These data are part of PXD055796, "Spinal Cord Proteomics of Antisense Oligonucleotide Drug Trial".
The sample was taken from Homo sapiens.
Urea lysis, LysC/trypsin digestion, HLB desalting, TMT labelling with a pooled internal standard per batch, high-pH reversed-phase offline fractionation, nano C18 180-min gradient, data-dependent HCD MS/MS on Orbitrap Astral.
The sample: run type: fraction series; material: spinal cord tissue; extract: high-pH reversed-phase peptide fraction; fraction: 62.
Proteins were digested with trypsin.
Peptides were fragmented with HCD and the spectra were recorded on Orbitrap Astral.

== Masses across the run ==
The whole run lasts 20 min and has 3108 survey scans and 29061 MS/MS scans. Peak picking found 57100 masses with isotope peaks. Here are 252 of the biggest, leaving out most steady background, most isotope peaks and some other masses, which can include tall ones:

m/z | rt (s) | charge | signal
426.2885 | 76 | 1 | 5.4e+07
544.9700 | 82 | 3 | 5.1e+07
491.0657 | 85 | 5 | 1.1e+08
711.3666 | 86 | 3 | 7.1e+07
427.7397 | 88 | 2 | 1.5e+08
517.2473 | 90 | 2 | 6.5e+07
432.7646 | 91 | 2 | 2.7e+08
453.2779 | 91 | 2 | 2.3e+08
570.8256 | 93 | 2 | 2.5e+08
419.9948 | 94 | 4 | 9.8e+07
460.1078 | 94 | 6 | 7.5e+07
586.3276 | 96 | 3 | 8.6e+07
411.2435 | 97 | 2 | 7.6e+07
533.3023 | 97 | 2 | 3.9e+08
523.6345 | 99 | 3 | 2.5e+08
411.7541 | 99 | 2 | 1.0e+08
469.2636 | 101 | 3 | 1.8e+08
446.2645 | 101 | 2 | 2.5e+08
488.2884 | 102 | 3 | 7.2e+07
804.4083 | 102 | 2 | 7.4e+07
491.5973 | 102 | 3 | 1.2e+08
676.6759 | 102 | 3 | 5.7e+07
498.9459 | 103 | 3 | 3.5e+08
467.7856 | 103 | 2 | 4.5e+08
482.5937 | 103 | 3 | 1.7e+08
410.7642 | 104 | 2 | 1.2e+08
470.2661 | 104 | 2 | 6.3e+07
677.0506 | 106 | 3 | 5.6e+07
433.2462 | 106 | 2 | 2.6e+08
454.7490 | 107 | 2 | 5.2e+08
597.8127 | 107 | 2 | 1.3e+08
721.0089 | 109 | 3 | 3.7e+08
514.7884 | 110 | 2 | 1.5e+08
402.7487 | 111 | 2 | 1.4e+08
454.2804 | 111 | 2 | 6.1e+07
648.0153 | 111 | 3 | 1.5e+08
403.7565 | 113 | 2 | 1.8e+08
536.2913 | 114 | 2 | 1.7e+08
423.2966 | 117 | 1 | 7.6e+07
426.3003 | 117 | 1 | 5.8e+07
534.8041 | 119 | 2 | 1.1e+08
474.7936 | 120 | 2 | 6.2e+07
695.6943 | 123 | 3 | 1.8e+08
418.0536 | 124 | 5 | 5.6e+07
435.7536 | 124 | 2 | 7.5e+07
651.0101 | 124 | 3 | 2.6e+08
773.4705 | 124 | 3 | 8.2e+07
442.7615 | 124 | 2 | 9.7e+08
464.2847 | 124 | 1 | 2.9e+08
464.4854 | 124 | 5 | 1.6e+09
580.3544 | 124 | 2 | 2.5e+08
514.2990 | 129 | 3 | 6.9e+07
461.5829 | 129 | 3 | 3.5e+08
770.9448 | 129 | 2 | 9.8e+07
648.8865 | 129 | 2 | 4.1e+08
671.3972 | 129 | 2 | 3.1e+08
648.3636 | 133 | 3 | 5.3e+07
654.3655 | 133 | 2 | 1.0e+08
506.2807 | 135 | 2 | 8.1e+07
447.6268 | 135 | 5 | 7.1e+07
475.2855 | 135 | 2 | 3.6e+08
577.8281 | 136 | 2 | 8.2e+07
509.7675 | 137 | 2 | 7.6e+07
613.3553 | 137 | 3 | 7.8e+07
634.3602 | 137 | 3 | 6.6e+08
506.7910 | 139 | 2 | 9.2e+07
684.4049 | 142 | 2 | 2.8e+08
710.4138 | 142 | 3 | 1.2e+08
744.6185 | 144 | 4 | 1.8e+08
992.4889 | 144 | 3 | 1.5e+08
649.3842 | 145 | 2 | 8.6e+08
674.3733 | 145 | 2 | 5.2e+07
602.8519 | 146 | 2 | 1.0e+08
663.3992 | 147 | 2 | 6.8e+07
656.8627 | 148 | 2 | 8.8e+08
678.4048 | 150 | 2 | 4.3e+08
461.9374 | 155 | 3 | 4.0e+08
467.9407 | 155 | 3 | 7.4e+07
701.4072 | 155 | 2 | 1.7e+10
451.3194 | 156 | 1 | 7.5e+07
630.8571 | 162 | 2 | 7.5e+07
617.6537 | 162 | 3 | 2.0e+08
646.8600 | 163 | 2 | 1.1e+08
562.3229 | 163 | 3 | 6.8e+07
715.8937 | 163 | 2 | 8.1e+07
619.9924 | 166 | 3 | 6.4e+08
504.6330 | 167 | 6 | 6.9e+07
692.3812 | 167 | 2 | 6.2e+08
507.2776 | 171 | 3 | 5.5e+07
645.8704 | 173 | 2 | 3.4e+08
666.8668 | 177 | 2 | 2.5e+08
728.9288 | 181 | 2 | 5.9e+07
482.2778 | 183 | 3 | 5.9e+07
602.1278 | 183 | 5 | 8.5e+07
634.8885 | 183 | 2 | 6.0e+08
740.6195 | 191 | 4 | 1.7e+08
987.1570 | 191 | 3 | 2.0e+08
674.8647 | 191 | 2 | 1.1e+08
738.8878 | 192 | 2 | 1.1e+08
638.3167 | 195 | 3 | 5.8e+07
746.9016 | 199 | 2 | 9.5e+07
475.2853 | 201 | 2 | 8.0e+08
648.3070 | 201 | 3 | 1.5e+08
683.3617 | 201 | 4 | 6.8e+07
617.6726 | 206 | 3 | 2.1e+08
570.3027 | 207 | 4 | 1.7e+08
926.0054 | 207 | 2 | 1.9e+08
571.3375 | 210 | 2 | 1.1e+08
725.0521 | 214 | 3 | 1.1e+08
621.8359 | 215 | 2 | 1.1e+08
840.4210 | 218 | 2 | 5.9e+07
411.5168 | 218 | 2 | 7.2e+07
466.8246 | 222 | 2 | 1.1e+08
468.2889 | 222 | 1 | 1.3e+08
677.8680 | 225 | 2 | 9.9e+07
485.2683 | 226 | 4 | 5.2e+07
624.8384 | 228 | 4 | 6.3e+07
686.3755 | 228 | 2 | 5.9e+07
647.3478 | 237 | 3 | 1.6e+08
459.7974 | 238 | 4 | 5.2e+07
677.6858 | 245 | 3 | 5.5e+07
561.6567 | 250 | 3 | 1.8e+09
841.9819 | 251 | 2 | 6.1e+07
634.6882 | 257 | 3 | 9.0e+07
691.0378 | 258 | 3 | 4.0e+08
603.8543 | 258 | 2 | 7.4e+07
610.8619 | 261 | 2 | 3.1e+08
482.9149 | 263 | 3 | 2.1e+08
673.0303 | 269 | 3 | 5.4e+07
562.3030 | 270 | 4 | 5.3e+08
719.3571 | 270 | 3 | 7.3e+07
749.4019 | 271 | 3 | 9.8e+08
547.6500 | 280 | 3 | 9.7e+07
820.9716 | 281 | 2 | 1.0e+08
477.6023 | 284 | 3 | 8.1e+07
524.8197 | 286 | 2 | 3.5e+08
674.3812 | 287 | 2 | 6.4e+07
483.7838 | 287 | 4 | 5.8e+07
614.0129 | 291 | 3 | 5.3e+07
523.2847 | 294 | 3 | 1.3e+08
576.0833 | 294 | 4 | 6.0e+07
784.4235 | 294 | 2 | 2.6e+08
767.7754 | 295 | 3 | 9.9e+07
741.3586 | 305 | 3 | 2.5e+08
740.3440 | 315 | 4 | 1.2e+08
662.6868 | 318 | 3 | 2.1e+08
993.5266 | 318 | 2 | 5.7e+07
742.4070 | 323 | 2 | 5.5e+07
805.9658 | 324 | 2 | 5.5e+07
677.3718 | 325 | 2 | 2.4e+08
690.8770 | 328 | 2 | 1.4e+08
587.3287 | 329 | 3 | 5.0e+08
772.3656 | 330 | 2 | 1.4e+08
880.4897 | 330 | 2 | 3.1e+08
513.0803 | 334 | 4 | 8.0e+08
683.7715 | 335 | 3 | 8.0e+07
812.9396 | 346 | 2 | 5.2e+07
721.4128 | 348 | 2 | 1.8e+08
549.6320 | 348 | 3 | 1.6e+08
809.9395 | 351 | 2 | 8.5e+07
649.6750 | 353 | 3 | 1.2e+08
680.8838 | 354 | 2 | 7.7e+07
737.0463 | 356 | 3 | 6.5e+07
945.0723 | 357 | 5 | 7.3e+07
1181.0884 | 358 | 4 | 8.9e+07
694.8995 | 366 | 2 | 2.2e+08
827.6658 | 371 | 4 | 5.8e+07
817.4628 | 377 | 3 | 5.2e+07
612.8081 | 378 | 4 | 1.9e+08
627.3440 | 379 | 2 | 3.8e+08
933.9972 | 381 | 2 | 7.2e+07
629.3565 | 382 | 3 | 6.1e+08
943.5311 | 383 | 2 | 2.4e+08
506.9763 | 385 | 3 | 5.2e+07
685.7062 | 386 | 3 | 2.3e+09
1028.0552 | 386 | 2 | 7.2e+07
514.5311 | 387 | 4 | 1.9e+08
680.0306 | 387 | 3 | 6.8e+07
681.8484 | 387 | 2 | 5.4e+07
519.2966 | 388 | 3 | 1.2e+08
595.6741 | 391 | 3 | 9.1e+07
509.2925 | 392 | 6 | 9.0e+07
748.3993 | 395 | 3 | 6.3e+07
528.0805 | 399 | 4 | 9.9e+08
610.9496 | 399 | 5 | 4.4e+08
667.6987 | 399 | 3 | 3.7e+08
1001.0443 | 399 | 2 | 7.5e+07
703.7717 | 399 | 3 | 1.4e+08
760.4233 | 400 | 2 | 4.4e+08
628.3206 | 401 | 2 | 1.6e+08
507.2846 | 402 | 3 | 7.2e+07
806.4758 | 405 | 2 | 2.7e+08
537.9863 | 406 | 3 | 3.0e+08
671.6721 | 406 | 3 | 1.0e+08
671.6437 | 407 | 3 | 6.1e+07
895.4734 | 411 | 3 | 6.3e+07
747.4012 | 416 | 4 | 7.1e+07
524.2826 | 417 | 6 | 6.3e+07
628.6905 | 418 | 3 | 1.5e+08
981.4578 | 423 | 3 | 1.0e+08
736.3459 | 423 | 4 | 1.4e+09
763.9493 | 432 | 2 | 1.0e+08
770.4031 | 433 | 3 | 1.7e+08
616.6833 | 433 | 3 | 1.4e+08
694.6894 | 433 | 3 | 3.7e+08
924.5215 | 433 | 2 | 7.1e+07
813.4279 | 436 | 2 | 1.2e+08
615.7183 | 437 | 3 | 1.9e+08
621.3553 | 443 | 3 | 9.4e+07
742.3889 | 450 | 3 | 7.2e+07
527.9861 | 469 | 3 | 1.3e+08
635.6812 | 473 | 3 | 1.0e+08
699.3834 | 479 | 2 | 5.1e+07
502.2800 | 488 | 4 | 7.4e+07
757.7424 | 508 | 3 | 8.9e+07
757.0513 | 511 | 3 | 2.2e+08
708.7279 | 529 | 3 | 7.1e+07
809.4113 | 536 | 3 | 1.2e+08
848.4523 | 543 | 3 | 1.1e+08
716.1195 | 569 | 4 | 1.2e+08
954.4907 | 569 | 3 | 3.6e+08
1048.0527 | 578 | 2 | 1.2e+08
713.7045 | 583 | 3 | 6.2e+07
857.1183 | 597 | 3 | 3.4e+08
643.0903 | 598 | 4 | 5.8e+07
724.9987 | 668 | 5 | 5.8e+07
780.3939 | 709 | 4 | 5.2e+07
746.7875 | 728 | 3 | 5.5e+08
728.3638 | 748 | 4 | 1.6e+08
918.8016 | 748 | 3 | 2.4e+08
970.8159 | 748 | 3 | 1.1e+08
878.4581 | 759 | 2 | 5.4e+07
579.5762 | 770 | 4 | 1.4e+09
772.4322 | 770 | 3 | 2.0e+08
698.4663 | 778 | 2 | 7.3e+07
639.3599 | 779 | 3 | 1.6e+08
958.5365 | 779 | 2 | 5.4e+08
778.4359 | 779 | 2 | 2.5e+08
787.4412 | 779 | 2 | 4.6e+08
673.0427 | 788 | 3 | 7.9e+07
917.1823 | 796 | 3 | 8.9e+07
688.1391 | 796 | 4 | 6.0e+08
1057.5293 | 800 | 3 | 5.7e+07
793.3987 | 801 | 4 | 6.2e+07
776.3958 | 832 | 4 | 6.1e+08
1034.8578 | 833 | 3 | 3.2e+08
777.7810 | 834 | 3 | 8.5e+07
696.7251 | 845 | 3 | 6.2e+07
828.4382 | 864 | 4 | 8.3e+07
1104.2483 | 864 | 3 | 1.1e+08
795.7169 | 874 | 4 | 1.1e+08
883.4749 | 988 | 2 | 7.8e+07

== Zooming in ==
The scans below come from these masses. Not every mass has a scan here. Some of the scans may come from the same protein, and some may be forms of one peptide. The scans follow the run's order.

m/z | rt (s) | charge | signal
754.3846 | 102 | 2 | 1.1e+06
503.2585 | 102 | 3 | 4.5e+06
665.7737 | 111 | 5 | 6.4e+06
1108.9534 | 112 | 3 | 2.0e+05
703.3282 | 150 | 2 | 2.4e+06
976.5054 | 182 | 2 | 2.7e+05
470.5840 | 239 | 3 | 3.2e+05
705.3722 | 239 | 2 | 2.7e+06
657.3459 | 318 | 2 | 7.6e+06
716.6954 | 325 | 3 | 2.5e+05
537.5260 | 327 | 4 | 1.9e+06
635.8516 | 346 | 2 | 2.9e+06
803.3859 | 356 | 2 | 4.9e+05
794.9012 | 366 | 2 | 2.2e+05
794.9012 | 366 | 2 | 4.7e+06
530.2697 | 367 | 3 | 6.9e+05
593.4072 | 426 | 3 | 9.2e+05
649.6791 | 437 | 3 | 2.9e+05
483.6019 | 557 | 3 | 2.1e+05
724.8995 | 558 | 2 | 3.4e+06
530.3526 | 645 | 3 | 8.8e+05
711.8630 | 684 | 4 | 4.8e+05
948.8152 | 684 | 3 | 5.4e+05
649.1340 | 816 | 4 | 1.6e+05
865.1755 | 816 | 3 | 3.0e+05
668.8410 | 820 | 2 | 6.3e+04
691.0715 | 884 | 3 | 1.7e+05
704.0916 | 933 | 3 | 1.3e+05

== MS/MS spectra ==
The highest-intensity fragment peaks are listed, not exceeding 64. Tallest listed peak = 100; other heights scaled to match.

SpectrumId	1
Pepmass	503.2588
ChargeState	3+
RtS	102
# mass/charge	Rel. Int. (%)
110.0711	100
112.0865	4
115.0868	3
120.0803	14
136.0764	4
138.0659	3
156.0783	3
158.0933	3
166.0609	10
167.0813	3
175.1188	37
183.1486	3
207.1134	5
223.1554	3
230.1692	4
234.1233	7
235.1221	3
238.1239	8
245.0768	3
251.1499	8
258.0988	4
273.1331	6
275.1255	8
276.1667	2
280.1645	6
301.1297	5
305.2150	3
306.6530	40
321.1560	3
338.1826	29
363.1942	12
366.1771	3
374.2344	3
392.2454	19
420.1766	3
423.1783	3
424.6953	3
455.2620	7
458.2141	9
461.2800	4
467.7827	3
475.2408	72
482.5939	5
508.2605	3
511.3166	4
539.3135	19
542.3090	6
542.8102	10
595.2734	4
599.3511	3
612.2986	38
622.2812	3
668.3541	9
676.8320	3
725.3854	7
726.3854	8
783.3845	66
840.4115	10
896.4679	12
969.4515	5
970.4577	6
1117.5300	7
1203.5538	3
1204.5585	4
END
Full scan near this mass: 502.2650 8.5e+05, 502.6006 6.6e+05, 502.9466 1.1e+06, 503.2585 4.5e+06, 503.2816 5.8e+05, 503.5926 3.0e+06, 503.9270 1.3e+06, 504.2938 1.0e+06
Potential peptides:
#1 [+304.2071]-SFEDIHHYR	99%
From: GTPase KRas (KRAS, P01116)
Peak annotations: 110.07 imm. H | 112.09 imm. R-17 | 120.08 imm. F | 136.08 imm. Y | 158.09 y1-17 | 175.12 y1 | 223.16 int(IH-28) | 238.12 y3(2+) | 245.08 int(ED) | 251.15 int(IH) | 273.13 int(HY-28) | 275.13 int(HH) | 301.13 int(HY) | 305.22 intact tag | 306.65 y4(2+) | 321.16 y2-17 | 338.18 y2 | 363.19 y5(2+) | 366.18 int(DIH) | 392.25 b1 | 458.21 y3-17 | 475.24 y3 | 508.26 b6-18(2+) | 511.32 a2 | 539.31 b2 | 595.27 y4-17 | 612.30 y4 | 668.35 b3 | 725.39 y5 | 783.38 b4 | 840.41 y6 | 896.47 b5 | 969.45 y7 | 970.46 y7+i

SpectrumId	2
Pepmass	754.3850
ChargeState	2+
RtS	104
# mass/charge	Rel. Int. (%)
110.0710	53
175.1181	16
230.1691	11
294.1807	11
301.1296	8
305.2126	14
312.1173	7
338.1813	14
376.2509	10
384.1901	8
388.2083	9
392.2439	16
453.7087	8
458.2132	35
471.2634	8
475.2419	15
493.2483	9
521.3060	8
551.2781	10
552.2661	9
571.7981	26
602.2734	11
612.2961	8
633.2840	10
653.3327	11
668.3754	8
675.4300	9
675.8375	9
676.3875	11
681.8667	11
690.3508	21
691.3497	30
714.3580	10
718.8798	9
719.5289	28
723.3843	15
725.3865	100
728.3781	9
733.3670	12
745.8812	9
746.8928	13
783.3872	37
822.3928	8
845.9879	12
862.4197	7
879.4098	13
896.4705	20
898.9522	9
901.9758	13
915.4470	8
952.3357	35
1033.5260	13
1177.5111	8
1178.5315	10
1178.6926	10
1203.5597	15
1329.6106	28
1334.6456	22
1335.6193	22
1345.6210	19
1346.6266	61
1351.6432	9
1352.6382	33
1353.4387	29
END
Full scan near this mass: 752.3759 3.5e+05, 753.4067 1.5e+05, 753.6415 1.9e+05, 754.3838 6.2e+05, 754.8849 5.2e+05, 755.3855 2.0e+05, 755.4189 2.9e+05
The same neutral mass as scan 1, in a different charge state and at about the same time. The peaks in common include scan 1's b1, b4, b5, y1, y2, y3, y4 and y5.
Potential peptides:
#1 [+304.2071]-SFEDIHHYR	99%
From: GTPase KRas (KRAS, P01116)
Peak annotations: 110.07 imm. H | 175.12 y1 | 305.21 intact tag | 338.18 y2 | 388.21 int(IHH) | 392.24 b1 | 458.21 y3-17 | 475.24 y3 | 521.31 b2-18 | 612.30 y4 | 725.39 y5 | 745.88 parent-17(2+) | 783.39 b4 | 822.39 y6-18 | 896.47 b5 | 1033.53 b6

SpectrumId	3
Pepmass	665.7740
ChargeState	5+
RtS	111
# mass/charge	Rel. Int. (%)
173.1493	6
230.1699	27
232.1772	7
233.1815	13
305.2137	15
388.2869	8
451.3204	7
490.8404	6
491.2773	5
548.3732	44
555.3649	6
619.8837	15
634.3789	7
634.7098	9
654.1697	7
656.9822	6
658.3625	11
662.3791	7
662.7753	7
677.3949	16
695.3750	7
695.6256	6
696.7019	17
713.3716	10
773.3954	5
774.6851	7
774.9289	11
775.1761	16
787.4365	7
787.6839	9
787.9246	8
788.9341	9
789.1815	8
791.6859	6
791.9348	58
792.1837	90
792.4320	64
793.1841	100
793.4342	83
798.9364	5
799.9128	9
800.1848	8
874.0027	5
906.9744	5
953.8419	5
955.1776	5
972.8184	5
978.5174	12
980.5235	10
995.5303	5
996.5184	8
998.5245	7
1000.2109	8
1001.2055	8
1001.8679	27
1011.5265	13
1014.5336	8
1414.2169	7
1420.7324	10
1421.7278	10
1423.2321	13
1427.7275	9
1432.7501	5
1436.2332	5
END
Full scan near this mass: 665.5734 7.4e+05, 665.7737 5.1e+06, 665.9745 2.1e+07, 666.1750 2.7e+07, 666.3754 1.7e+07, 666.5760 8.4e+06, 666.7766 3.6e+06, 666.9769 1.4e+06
Potential peptides:
#1 [+304.2071]-GEK[+304.2071]EEENK[+304.2071]DDEEK[+304.2071]PK[+304.2071]	90%
From: Putative heat shock protein HSP 90-beta 2 (HSP90AB2P, Q58FF8)
Peak annotations: 305.21 intact tag | 451.32 y1 | 490.84 y3(2+) | 491.28 b2 | 548.37 y2 | 555.36 y4(2+) | 619.88 y5(2+) | 634.38 y8(3+) | 634.71 y8(3+)+i | 662.38 parent-17(5+) | 677.39 y6(2+)

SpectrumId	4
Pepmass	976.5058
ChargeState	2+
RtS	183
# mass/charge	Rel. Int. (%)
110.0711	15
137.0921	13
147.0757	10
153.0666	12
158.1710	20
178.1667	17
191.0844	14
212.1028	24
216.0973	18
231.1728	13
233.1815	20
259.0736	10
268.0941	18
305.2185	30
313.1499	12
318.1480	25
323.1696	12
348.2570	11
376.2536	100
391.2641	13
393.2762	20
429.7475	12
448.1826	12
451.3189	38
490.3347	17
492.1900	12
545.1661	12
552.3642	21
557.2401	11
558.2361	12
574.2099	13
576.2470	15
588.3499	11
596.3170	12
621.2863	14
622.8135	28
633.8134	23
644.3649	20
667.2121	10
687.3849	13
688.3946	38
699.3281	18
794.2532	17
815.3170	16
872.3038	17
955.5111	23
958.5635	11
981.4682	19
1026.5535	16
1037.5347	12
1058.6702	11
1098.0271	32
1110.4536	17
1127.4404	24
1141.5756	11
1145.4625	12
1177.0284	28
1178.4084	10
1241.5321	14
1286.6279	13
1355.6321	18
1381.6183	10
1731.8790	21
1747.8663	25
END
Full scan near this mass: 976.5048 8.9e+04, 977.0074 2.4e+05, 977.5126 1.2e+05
Potential peptides:
#1 [+304.2071]-ARDYDAMGSQTK[+304.2071] via the M+1 peak	90%
From: RuvB-like 2 (RUVBL2, Q9Y230)
Peak annotations: 348.26 a1 | 376.25 b1 | 451.32 y1 | 552.36 y2 | 955.51 y6 | 1026.55 y7 | 1141.58 y8 | 1286.63 y9-18

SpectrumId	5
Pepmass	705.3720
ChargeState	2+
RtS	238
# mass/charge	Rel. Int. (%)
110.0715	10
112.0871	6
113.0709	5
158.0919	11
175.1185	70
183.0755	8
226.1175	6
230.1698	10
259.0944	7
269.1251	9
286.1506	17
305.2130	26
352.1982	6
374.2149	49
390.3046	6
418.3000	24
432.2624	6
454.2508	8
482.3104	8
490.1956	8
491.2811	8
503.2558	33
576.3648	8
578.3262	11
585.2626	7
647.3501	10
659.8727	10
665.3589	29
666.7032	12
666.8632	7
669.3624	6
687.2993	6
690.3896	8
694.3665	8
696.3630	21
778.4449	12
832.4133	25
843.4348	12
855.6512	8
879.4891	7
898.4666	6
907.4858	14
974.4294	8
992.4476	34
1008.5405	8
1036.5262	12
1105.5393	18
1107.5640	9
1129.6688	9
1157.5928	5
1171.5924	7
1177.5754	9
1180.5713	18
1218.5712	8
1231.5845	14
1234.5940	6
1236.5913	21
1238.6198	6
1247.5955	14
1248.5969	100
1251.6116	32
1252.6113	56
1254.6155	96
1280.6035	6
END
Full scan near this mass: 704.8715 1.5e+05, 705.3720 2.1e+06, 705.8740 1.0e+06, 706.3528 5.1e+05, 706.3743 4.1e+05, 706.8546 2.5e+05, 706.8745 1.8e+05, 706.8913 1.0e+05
Potential peptides:
#1 [+304.2071]-LC[+57.0215]SLEEAQR	99%
From: Caspase-1 (CASP1, P29466)
Peak annotations: 112.09 imm. R-17 | 158.09 y1-17 | 175.12 y1 | 286.15 y2-17 | 305.21 intact tag | 374.21 y3 | 390.30 a1 | 418.30 b1 | 490.20 int(C[+57.0215]SLE) | 503.26 y4 | 578.33 b2 | 647.35 b3-18 | 665.36 b3 | 696.36 parent-18(2+) | 778.44 b4 | 832.41 y7 | 879.49 a5 | 907.49 b5 | 974.43 y8-18 | 992.45 y8 | 1036.53 b6 | 1107.56 b7

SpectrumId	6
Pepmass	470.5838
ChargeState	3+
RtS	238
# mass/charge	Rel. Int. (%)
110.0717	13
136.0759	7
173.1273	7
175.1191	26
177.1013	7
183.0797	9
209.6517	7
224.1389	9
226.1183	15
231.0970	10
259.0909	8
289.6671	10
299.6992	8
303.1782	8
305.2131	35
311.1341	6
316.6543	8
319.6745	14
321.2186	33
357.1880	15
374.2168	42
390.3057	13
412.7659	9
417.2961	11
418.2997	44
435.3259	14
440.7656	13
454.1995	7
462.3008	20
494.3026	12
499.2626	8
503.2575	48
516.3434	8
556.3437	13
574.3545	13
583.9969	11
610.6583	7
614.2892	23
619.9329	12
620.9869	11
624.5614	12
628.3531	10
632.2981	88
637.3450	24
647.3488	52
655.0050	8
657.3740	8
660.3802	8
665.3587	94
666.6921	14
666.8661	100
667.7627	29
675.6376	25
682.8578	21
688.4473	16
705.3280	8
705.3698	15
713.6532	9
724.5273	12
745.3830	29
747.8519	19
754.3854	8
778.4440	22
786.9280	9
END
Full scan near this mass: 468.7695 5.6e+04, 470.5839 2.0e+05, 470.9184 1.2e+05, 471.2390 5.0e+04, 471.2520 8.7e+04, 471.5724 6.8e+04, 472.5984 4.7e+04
The same neutral mass as scan 5, in a different charge state and at about the same time. Recurring here: scan 5's b1, b3, b4, y1, y3 and y4.
Potential peptides:
#1 [+304.2071]-LC[+57.0215]SLEEAQR	99%
From: Caspase-1 (CASP1, P29466)
Peak annotations: 175.12 y1 | 231.10 int(EE-28) | 259.09 int(EE) | 303.18 y2 | 305.21 intact tag | 316.65 y5(2+) | 357.19 y3-17 | 374.22 y3 | 390.31 a1 | 418.30 b1 | 503.26 y4 | 614.29 y5-18 | 632.30 y5 | 647.35 b3-18 | 665.36 b3 | 705.37 parent(2+) | 745.38 y6 | 778.44 b4

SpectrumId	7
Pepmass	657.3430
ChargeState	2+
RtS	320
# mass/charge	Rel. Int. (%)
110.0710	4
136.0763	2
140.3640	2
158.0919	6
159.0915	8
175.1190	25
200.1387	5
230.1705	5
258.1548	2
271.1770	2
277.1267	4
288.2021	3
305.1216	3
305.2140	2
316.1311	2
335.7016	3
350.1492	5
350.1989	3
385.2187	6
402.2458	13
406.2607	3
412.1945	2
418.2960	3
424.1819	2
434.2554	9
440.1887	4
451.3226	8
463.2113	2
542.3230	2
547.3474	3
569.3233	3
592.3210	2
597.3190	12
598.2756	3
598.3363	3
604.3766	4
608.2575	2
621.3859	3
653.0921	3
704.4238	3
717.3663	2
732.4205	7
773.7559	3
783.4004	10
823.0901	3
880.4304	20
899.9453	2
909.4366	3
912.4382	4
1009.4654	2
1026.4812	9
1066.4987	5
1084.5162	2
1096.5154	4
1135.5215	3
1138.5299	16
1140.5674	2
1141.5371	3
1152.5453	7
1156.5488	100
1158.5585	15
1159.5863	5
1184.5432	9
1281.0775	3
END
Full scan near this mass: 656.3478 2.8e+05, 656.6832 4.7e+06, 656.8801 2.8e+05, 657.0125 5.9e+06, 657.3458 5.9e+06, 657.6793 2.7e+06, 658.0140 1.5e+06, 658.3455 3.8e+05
Potential peptides:
#1 [+304.2071]-EYWENLR	99%
From: Betaine--homocysteine S-methyltransferase 1 (BHMT, Q93088)
Peak annotations: 136.08 imm. Y | 158.09 y1-17 | 159.09 imm. W | 175.12 y1 | 271.18 y2-17 | 288.20 y2 | 305.21 intact tag | 385.22 y3-17 | 402.25 y3 | 406.26 a1 | 434.26 b1 | 569.32 a2 | 597.32 b2 | 717.37 y5 | 783.40 b3 | 880.43 y6 | 912.44 b4 | 1009.47 b5-17 | 1026.48 b5

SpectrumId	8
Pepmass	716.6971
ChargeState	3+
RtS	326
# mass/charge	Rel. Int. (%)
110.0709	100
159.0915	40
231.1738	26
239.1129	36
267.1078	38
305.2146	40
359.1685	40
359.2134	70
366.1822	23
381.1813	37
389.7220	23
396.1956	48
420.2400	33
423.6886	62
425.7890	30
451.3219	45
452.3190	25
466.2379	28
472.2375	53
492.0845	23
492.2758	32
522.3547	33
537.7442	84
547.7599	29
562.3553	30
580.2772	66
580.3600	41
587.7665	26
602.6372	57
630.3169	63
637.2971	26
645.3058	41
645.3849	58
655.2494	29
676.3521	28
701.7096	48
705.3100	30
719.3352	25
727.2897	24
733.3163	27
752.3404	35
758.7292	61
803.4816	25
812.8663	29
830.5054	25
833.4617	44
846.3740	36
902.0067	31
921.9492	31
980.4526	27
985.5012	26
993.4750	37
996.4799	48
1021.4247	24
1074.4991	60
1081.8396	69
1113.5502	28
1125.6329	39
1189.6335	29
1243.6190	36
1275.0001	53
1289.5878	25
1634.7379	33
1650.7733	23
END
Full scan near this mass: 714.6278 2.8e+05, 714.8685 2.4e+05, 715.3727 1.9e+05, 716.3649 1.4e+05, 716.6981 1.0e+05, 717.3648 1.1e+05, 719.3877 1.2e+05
Potential peptides:
#1 [+304.2071]-DC[+57.0215]HELDGWIHEK[+304.2071] via the M+1 peak	99%
From: Spectrin beta chain, non-erythrocytic 4 (SPTBN4, Q9H254)
Peak annotations: 110.07 imm. H | 159.09 imm. W | 305.21 intact tag | 359.17 b3(2+) | 359.21 y3(2+) | 420.24 b1 | 423.69 b4(2+) | 451.32 y1 | 537.74 b6(2+) | 562.36 y2-18 | 580.28 b2 | 580.36 y2 | 830.51 y4 | 846.37 b4 | 1074.50 b6

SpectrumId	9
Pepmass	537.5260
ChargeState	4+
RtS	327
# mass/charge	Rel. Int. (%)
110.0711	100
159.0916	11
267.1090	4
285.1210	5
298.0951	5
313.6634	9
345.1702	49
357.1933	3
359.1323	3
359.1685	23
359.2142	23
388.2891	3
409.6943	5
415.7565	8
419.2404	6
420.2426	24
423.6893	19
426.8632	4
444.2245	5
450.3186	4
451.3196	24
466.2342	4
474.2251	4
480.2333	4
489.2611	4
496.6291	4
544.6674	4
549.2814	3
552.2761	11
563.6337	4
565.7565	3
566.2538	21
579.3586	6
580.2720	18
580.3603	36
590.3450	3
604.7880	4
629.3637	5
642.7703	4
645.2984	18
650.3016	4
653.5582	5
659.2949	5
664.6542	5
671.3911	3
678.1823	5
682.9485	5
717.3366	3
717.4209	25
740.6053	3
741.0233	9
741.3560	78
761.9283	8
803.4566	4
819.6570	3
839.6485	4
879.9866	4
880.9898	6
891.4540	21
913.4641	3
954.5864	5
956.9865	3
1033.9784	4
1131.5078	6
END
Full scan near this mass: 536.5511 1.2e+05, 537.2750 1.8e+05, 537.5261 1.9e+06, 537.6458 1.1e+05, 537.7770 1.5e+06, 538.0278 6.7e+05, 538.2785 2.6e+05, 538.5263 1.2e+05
Potential peptides:
#1 [+304.2071]-DC[+57.0215]HELDGWIHEK[+304.2071]	99%
From: Spectrin beta chain, non-erythrocytic 4 (SPTBN4, Q9H254)
Peak annotations: 110.07 imm. H | 159.09 imm. W | 267.11 int(HE) | 298.10 int(C[+57.0215]H) | 357.19 int(GWI) | 359.13 int(DGW) | 359.17 b3(2+) | 359.21 y3(2+) | 415.76 y4(2+) | 420.24 b1 | 423.69 b4(2+) | 451.32 y1 | 480.23 b5(2+) | 552.28 a2 | 566.25 b7(2+) | 580.27 b2 | 580.36 y2 | 659.29 b8(2+) | 717.34 b3 | 717.42 y3 | 1131.51 b7

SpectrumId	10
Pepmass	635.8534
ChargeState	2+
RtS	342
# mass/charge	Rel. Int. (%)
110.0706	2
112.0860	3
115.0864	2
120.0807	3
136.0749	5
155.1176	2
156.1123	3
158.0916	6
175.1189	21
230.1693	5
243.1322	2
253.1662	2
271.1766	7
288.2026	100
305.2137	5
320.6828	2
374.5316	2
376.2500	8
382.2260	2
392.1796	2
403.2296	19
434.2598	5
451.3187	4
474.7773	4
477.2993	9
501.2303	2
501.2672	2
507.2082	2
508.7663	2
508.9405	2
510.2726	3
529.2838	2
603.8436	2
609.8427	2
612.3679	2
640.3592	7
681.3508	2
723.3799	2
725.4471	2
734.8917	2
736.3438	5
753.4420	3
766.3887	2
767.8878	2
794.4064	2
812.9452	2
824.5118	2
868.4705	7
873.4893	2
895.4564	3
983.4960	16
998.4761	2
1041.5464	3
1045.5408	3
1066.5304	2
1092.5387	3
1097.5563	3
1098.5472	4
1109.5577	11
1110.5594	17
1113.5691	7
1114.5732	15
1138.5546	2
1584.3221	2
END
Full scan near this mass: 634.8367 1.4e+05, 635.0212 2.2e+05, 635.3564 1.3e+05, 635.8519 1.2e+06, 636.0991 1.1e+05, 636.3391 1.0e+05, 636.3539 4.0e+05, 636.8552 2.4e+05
Potential peptides:
#1 [+304.2071]-ATYLDDLR	99%
From: Geranylgeranyl transferase type-2 subunit alpha (RABGGTA, Q92696)
Peak annotations: 112.09 imm. R-17 | 136.07 imm. Y | 158.09 y1-17 | 175.12 y1 | 271.18 y2-17 | 288.20 y2 | 305.21 intact tag | 376.25 b1 | 392.18 int(YLD) | 403.23 y3 | 477.30 b2 | 501.23 y4-17 | 507.21 int(YLDD) | 612.37 a3 | 640.36 b3 | 725.45 a4 | 753.44 b4 | 794.41 y6 | 868.47 b5 | 895.46 y7 | 983.50 b6

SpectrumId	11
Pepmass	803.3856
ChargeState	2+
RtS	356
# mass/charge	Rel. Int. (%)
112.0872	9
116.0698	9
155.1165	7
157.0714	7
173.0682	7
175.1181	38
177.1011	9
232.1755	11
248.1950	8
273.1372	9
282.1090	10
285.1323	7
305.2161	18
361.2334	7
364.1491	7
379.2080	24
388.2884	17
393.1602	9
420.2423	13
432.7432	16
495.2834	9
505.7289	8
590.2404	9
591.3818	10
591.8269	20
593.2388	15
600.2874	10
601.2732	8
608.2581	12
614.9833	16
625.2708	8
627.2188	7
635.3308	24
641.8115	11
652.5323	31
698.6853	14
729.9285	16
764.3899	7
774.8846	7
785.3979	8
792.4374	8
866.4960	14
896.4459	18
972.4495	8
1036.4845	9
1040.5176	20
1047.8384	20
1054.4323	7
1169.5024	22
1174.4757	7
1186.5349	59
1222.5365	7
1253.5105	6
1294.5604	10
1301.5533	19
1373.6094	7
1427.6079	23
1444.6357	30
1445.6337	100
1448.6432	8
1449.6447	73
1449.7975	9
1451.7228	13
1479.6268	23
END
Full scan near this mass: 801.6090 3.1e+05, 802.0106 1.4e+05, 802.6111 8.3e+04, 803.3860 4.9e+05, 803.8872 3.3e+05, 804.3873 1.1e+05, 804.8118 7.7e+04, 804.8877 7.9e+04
Potential peptides:
#1 [+304.2071]-DSQFNMAEGFR	99%
From: 2'-5'-oligoadenylate synthase 3 (OAS3, Q9Y6K5)
Peak annotations: 112.09 imm. R-17 | 175.12 y1 | 305.22 intact tag | 379.21 y3 | 393.16 int(FNM) | 420.24 b1 | 635.33 b3 | 764.39 b4-18 | 896.45 b5 | 1169.50 y10-17 | 1186.53 y10

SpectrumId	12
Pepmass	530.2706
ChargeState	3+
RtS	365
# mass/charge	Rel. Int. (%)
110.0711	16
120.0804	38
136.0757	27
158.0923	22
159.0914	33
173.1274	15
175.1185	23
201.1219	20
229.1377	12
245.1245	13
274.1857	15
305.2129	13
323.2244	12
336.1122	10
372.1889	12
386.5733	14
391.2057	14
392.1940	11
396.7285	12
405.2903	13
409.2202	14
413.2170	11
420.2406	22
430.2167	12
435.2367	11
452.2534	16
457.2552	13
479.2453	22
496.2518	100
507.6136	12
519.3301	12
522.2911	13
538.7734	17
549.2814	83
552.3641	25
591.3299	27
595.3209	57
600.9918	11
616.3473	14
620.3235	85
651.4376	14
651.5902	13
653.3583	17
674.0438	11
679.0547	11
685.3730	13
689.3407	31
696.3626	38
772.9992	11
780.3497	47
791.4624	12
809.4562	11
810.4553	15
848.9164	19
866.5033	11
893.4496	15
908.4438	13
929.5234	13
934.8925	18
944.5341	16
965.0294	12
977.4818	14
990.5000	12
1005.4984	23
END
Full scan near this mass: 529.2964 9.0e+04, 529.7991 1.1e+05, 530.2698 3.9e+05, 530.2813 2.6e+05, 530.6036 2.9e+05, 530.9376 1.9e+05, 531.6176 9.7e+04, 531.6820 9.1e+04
Potential peptides:
#1 [+304.2071]-DEAC[+57.0215]LTVSFSR	99%
From: Geranylgeranyl transferase type-2 subunit alpha (RABGGTA, Q92696)
Peak annotations: 120.08 imm. F | 158.09 y1-17 | 173.13 int(TV-28) | 175.12 y1 | 201.12 int(TV) | 245.12 y2-17 | 305.21 intact tag | 391.21 y3-18 | 392.19 y3-17 | 409.22 y3 | 420.24 b1 | 496.25 y4 | 549.28 b2 | 595.32 y5 | 620.32 b3 | 696.36 y6 | 780.35 b4 | 809.46 y7 | 893.45 b5

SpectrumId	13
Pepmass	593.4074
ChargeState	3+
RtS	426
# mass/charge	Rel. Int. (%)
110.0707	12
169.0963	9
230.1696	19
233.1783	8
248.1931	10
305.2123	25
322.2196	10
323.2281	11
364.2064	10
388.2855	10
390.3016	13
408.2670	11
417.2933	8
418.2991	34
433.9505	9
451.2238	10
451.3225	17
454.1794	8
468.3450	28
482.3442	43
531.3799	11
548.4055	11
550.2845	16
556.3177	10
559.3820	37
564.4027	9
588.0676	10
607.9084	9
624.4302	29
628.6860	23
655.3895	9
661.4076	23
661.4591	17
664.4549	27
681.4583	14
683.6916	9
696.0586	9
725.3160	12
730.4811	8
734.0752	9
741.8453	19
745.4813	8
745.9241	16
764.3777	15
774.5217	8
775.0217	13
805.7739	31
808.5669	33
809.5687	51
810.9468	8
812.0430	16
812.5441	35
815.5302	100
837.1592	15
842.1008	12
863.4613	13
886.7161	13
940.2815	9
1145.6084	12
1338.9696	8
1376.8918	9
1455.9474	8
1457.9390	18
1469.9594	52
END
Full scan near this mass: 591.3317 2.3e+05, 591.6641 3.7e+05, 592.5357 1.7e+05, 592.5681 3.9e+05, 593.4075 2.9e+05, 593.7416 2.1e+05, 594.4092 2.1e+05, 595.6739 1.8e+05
Potential peptides:
#1 [+304.2071]-LLK[+304.2071]PGPLK[+304.2071]	99%
From: Secreted frizzled-related protein 5 (SFRP5, Q5T4F7)
Peak annotations: 305.21 intact tag | 390.30 a1 | 408.27 y5(2+) | 418.30 b1 | 451.32 y1 | 482.34 b3(2+) | 531.38 b2 | 559.38 b5(2+) | 564.40 y2 | 607.91 b6(2+) | 624.43 y6(2+) | 661.46 y3 | 664.45 b7(2+) | 815.53 y5

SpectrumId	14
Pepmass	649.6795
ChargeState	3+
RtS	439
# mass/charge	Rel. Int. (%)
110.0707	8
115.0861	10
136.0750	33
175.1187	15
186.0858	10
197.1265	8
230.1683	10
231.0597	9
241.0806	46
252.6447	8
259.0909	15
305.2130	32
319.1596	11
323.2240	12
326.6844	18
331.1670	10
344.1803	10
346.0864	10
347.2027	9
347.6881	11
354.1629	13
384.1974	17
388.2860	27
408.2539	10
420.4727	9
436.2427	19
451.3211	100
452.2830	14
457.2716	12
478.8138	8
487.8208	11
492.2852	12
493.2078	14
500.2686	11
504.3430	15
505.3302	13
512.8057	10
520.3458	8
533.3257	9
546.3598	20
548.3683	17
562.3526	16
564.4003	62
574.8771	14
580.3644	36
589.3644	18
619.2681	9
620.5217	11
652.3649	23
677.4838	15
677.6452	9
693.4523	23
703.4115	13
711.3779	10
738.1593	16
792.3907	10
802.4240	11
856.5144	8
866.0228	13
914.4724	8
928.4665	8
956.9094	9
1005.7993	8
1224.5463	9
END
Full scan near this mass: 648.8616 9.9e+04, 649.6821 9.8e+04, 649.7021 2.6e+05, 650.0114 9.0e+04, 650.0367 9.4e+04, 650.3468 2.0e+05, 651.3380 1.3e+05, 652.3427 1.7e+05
Potential peptides:
#1 [+304.2071]-SLM[+15.9949]DSDDDALLK[+304.2071]	90%
From: Short-chain dehydrogenase/reductase 3 (DHRS3, O75911)
Peak annotations: 305.21 intact tag | 346.09 int(DDD) | 451.32 y1 | 505.33 b2 | 564.40 y2 | 652.36 b3 | 677.48 y3

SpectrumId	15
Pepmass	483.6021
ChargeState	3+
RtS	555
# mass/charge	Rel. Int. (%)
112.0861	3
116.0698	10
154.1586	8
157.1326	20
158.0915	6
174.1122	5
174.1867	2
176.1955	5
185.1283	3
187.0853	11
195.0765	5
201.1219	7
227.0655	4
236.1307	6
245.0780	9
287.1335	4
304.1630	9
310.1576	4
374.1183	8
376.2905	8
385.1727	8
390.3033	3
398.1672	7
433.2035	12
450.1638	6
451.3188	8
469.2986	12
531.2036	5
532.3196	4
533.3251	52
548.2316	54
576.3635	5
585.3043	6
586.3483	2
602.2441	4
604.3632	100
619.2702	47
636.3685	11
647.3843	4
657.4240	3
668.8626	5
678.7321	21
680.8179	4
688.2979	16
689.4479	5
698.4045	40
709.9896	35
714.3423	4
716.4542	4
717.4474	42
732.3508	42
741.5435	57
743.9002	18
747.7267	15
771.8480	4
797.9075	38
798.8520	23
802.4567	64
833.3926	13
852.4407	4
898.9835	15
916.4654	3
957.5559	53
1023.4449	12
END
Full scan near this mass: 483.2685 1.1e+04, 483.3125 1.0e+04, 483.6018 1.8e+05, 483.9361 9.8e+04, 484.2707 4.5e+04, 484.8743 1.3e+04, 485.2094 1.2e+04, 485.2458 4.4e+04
Potential peptides:
#1 [+304.2071]-LDALLADEER	99%
From: Tumor necrosis factor receptor type 1-associated DEATH domain protein (TRADD, Q15628)
Peak annotations: 112.09 imm. R-17 | 158.09 y1-17 | 287.13 y2-17 | 304.16 y2 | 374.12 int(DEE) | 390.30 a1 | 433.20 y3 | 531.20 y4-17 | 533.33 b2 | 548.23 y4 | 576.36 a3 | 586.35 b3-18 | 602.24 y5-17 | 604.36 b3 | 619.27 y5 | 689.45 a4 | 714.34 y6-18 | 717.45 b4 | 732.35 y6 | 916.47 y8

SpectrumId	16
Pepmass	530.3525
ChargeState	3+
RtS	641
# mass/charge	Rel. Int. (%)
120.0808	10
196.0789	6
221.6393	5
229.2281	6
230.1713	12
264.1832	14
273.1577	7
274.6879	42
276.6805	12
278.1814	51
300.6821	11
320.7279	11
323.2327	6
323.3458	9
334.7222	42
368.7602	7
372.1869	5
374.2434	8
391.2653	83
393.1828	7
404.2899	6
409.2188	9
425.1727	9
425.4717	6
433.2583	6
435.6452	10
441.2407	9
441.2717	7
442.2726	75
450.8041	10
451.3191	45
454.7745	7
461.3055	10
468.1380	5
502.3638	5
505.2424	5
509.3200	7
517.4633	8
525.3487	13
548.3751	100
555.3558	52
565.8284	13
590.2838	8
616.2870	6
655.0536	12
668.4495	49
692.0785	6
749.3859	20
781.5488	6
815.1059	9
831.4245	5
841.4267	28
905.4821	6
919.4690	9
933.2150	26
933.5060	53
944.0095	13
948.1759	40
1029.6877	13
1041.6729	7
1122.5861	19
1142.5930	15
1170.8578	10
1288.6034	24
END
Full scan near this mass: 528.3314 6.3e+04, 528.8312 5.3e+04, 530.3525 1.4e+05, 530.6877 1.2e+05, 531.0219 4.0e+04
Potential peptides:
#1 [+304.2071]-HLIILFPK[+304.2071]	40%
#2 [+304.2071]-HLIILPFK[+304.2071]	35%
Peak annotations for the first candidate: 120.08 imm. F | 221.64 b1(2+) | 274.69 y2(2+) | 278.18 b2(2+) | 334.72 b3(2+) | 374.24 int(ILF) | 391.27 b4(2+) | 442.27 b1 | 451.32 y1 | 461.31 y5(2+) | 548.38 y2 | 555.36 b2 | 1041.67 b6

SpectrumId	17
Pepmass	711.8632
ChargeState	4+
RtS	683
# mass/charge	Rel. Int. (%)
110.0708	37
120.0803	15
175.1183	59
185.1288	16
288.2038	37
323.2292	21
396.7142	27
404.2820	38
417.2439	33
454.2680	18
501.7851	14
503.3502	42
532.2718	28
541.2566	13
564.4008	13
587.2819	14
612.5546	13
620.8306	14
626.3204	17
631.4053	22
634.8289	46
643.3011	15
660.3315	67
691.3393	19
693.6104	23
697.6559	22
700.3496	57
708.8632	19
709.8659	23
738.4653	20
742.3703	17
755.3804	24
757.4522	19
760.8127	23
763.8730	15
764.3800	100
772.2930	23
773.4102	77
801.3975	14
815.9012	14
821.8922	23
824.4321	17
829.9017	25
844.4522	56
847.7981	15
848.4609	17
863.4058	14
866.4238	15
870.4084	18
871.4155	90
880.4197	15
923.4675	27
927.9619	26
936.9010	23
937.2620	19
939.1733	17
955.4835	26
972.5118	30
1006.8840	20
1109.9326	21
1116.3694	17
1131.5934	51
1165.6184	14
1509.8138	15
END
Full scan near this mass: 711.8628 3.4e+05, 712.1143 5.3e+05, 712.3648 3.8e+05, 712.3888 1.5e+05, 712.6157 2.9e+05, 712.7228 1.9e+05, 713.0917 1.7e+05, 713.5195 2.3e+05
Potential peptides:
#1 [+304.2071]-VVQEENQHMQMTIQALQDELR	99%
From: ELKS/Rab6-interacting/CAST family member 1 (ERC1, Q8IUD2)
Peak annotations: 110.07 imm. H | 175.12 y1 | 185.13 int(AL) | 288.20 y2 | 404.28 b1 | 417.24 y3 | 503.35 b2 | 532.27 y4 | 626.32 b8-17(2+) | 631.41 b3 | 634.83 b8(2+) | 643.30 y5-17 | 660.33 y5 | 691.34 b9-18(2+) | 700.35 b9(2+) | 755.38 b10-18(2+) | 764.38 b10(2+) | 773.41 y6 | 829.90 b11(2+) | 844.45 y7 | 871.42 b12-18(2+) | 880.42 b12(2+) | 927.96 b13-18(2+) | 955.48 y8-17 | 972.51 y8 | 1131.59 b7

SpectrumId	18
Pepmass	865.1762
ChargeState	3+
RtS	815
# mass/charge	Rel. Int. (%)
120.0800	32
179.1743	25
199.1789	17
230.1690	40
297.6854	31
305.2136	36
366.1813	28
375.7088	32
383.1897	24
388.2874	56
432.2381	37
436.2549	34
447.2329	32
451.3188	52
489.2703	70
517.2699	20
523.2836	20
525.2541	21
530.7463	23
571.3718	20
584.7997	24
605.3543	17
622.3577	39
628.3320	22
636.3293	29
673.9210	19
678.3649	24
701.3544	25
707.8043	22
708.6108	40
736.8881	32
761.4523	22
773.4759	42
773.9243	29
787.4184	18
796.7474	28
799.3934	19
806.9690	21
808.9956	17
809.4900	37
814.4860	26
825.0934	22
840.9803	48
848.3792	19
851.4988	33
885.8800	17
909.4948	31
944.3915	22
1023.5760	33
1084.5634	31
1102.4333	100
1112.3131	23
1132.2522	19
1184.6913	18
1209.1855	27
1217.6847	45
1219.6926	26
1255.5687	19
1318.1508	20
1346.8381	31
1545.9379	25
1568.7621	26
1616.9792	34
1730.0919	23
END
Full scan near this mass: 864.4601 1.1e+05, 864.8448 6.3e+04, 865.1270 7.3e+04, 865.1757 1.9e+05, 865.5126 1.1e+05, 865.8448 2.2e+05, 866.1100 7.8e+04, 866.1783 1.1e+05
Potential peptides:
#1 [+304.2071]-MSVQNLATVFGPNILRPK[+304.2071]	99%
From: Rho GTPase-activating protein 24 (ARHGAP24, Q8N264)
Peak annotations: 120.08 imm. F | 305.21 intact tag | 436.25 b1 | 451.32 y1 | 523.28 b2 | 571.37 y7(2+) | 622.36 b3 | 773.48 y11(2+) | 809.00 y12(2+) | 1023.58 b16(2+) | 1545.94 y11 | 1616.98 y12

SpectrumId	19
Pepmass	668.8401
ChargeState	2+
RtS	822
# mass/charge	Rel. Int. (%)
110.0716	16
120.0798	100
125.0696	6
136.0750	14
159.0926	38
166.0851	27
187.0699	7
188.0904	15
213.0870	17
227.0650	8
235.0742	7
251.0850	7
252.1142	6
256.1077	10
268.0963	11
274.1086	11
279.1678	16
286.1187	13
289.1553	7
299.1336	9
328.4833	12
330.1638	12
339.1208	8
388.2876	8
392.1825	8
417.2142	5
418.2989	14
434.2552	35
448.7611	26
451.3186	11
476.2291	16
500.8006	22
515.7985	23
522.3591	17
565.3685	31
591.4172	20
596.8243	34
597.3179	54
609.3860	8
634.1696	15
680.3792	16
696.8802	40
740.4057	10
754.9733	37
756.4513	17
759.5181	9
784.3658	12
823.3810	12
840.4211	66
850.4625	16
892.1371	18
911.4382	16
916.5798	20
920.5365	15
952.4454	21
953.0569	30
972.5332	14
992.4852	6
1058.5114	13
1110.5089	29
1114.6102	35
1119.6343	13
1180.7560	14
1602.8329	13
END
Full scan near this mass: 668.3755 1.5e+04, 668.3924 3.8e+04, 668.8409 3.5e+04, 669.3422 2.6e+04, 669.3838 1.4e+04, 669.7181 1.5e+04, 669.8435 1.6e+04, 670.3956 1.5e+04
Potential peptides:
#1 [+304.2071]-EYQDAFLF	99%
From: RuvB-like 2 (RUVBL2, Q9Y230)
Peak annotations: 120.08 imm. F | 136.08 imm. Y | 166.09 y1 | 279.17 y2 | 434.26 b1 | 597.32 b2 | 823.38 b4-17 | 911.44 b5 | 1058.51 b6

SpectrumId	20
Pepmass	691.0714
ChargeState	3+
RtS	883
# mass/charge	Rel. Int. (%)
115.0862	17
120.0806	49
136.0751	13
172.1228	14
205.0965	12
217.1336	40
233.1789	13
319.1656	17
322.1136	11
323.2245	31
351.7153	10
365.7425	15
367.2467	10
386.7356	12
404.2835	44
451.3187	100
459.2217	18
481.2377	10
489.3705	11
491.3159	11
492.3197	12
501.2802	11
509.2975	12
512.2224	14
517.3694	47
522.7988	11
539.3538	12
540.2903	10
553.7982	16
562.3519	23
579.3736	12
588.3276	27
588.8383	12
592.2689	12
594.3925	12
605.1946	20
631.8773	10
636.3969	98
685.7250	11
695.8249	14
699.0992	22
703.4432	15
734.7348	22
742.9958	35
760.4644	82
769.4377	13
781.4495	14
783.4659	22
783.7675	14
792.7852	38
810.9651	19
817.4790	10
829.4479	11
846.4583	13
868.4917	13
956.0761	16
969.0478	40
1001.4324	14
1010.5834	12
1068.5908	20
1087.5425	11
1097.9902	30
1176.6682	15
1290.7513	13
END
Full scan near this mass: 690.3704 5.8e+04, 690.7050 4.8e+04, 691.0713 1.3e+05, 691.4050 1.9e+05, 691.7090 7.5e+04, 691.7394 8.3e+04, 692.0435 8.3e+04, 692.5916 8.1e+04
Potential peptides:
#1 [+304.2071]-VIWGPFGGGIFGQK[+304.2071]	99%
From: Rho GTPase-activating protein 24 (ARHGAP24, Q8N264)
Peak annotations: 120.08 imm. F | 404.28 b1 | 451.32 y1 | 489.37 a2 | 517.37 b2 | 562.35 y2-17 | 579.37 y2 | 636.40 y3 | 703.44 b3 | 760.46 b4 | 783.47 y4 | 1010.58 y7

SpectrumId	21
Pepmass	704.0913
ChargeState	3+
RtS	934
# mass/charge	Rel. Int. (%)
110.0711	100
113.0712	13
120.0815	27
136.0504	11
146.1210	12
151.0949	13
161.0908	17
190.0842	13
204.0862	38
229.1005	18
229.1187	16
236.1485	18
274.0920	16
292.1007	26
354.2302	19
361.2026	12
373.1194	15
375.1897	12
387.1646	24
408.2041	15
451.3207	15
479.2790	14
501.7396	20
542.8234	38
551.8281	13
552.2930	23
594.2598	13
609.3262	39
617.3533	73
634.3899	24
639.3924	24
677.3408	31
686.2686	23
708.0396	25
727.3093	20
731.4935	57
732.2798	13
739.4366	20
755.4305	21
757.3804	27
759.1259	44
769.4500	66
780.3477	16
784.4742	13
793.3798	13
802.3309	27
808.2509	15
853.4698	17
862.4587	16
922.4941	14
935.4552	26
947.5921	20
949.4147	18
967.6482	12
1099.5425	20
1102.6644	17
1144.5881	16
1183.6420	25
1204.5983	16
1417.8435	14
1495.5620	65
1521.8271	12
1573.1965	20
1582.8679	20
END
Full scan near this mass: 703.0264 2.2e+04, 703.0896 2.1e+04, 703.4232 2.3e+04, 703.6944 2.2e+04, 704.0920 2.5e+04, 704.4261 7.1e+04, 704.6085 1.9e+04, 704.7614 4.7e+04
Potential peptides:
#1 [+304.2071]-LSLIFSHMLAELK[+304.2071]	80%
#2 [+304.2071]-LSLIFSHMLAEIK[+304.2071]	10%
From: E3 ubiquitin-protein ligase CBL (CBL, P22681) (or a close relative)
Peak annotations for the first candidate: 110.07 imm. H | 120.08 imm. F | 451.32 y1 | 542.82 b7-18(2+) | 551.83 b7(2+) | 617.35 b8(2+) | 731.49 b4 | 947.59 b6-18 | 1102.66 b7 | 1417.84 b10

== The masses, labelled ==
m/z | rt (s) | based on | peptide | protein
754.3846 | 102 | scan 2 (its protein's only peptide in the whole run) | [+304.2071]-SFEDIHHYR | KRAS (rests on one peptide)
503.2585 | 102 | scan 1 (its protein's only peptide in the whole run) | [+304.2071]-SFEDIHHYR | KRAS (rests on one peptide)
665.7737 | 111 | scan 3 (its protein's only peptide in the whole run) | [+304.2071]-GEK[+304.2071]EEENK[+304.2071]DDEEK[+304.2071]PK[+304.2071] | HSP90AB2P (rests on one peptide)
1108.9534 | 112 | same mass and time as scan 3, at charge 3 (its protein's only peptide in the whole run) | [+304.2071]-GEK[+304.2071]EEENK[+304.2071]DDEEK[+304.2071]PK[+304.2071] | HSP90AB2P (rests on one peptide)
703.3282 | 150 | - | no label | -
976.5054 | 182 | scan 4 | [+304.2071]-ARDYDAMGSQTK[+304.2071] via the M+1 peak | RUVBL2
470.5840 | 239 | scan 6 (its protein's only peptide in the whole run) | [+304.2071]-LC[+57.0215]SLEEAQR | CASP1 (rests on one peptide)
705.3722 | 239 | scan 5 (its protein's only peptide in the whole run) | [+304.2071]-LC[+57.0215]SLEEAQR | CASP1 (rests on one peptide)
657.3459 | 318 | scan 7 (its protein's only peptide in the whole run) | [+304.2071]-EYWENLR | BHMT (rests on one peptide)
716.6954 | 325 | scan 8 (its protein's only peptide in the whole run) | [+304.2071]-DC[+57.0215]HELDGWIHEK[+304.2071] via the M+1 peak | SPTBN4 (rests on one peptide)
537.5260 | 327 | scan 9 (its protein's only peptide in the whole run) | [+304.2071]-DC[+57.0215]HELDGWIHEK[+304.2071] | SPTBN4 (rests on one peptide)
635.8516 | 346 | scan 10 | [+304.2071]-ATYLDDLR | RABGGTA
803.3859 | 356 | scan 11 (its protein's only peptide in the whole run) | [+304.2071]-DSQFNMAEGFR | OAS3 (rests on one peptide)
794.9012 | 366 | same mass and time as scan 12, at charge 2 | [+304.2071]-DEAC[+57.0215]LTVSFSR | RABGGTA
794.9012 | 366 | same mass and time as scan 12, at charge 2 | [+304.2071]-DEAC[+57.0215]LTVSFSR | RABGGTA
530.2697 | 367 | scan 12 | [+304.2071]-DEAC[+57.0215]LTVSFSR | RABGGTA
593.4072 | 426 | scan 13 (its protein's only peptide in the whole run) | [+304.2071]-LLK[+304.2071]PGPLK[+304.2071] | SFRP5 (rests on one peptide)
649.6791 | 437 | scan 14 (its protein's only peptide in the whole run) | [+304.2071]-SLM[+15.9949]DSDDDALLK[+304.2071] | DHRS3 (rests on one peptide)
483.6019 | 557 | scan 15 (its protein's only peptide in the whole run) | [+304.2071]-LDALLADEER | TRADD (rests on one peptide)
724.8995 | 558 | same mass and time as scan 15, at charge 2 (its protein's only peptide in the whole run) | [+304.2071]-LDALLADEER | TRADD (rests on one peptide)
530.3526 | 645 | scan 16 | [+304.2071]-HLIILFPK[+304.2071] (only a guess) | -
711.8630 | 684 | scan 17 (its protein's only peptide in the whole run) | [+304.2071]-VVQEENQHMQMTIQALQDELR | ERC1 (rests on one peptide)
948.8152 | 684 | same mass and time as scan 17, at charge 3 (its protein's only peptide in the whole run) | [+304.2071]-VVQEENQHMQMTIQALQDELR | ERC1 (rests on one peptide)
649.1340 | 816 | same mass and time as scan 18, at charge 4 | [+304.2071]-MSVQNLATVFGPNILRPK[+304.2071] | ARHGAP24
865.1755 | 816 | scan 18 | [+304.2071]-MSVQNLATVFGPNILRPK[+304.2071] | ARHGAP24
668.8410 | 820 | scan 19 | [+304.2071]-EYQDAFLF | RUVBL2
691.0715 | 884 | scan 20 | [+304.2071]-VIWGPFGGGIFGQK[+304.2071] | ARHGAP24
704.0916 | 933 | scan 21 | [+304.2071]-LSLIFSHMLAELK[+304.2071] (I or L uncertain) | CBL (or a close relative)

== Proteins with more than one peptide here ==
- Scans 4 and 19: 2 peptides of RuvB-like 2 (RUVBL2, Q9Y230). These scans cover residues 212-223 and 445-452 of its 463 residues.
- Scans 10 and 12: 2 peptides of Geranylgeranyl transferase type-2 subunit alpha (RABGGTA, Q92696). These scans cover residues 253-263 and 419-426 of its 567 residues.
- Scans 18 and 20: 2 peptides of Rho GTPase-activating protein 24 (ARHGAP24, Q8N264). These scans cover residues 123-136 and 283-300 of its 748 residues.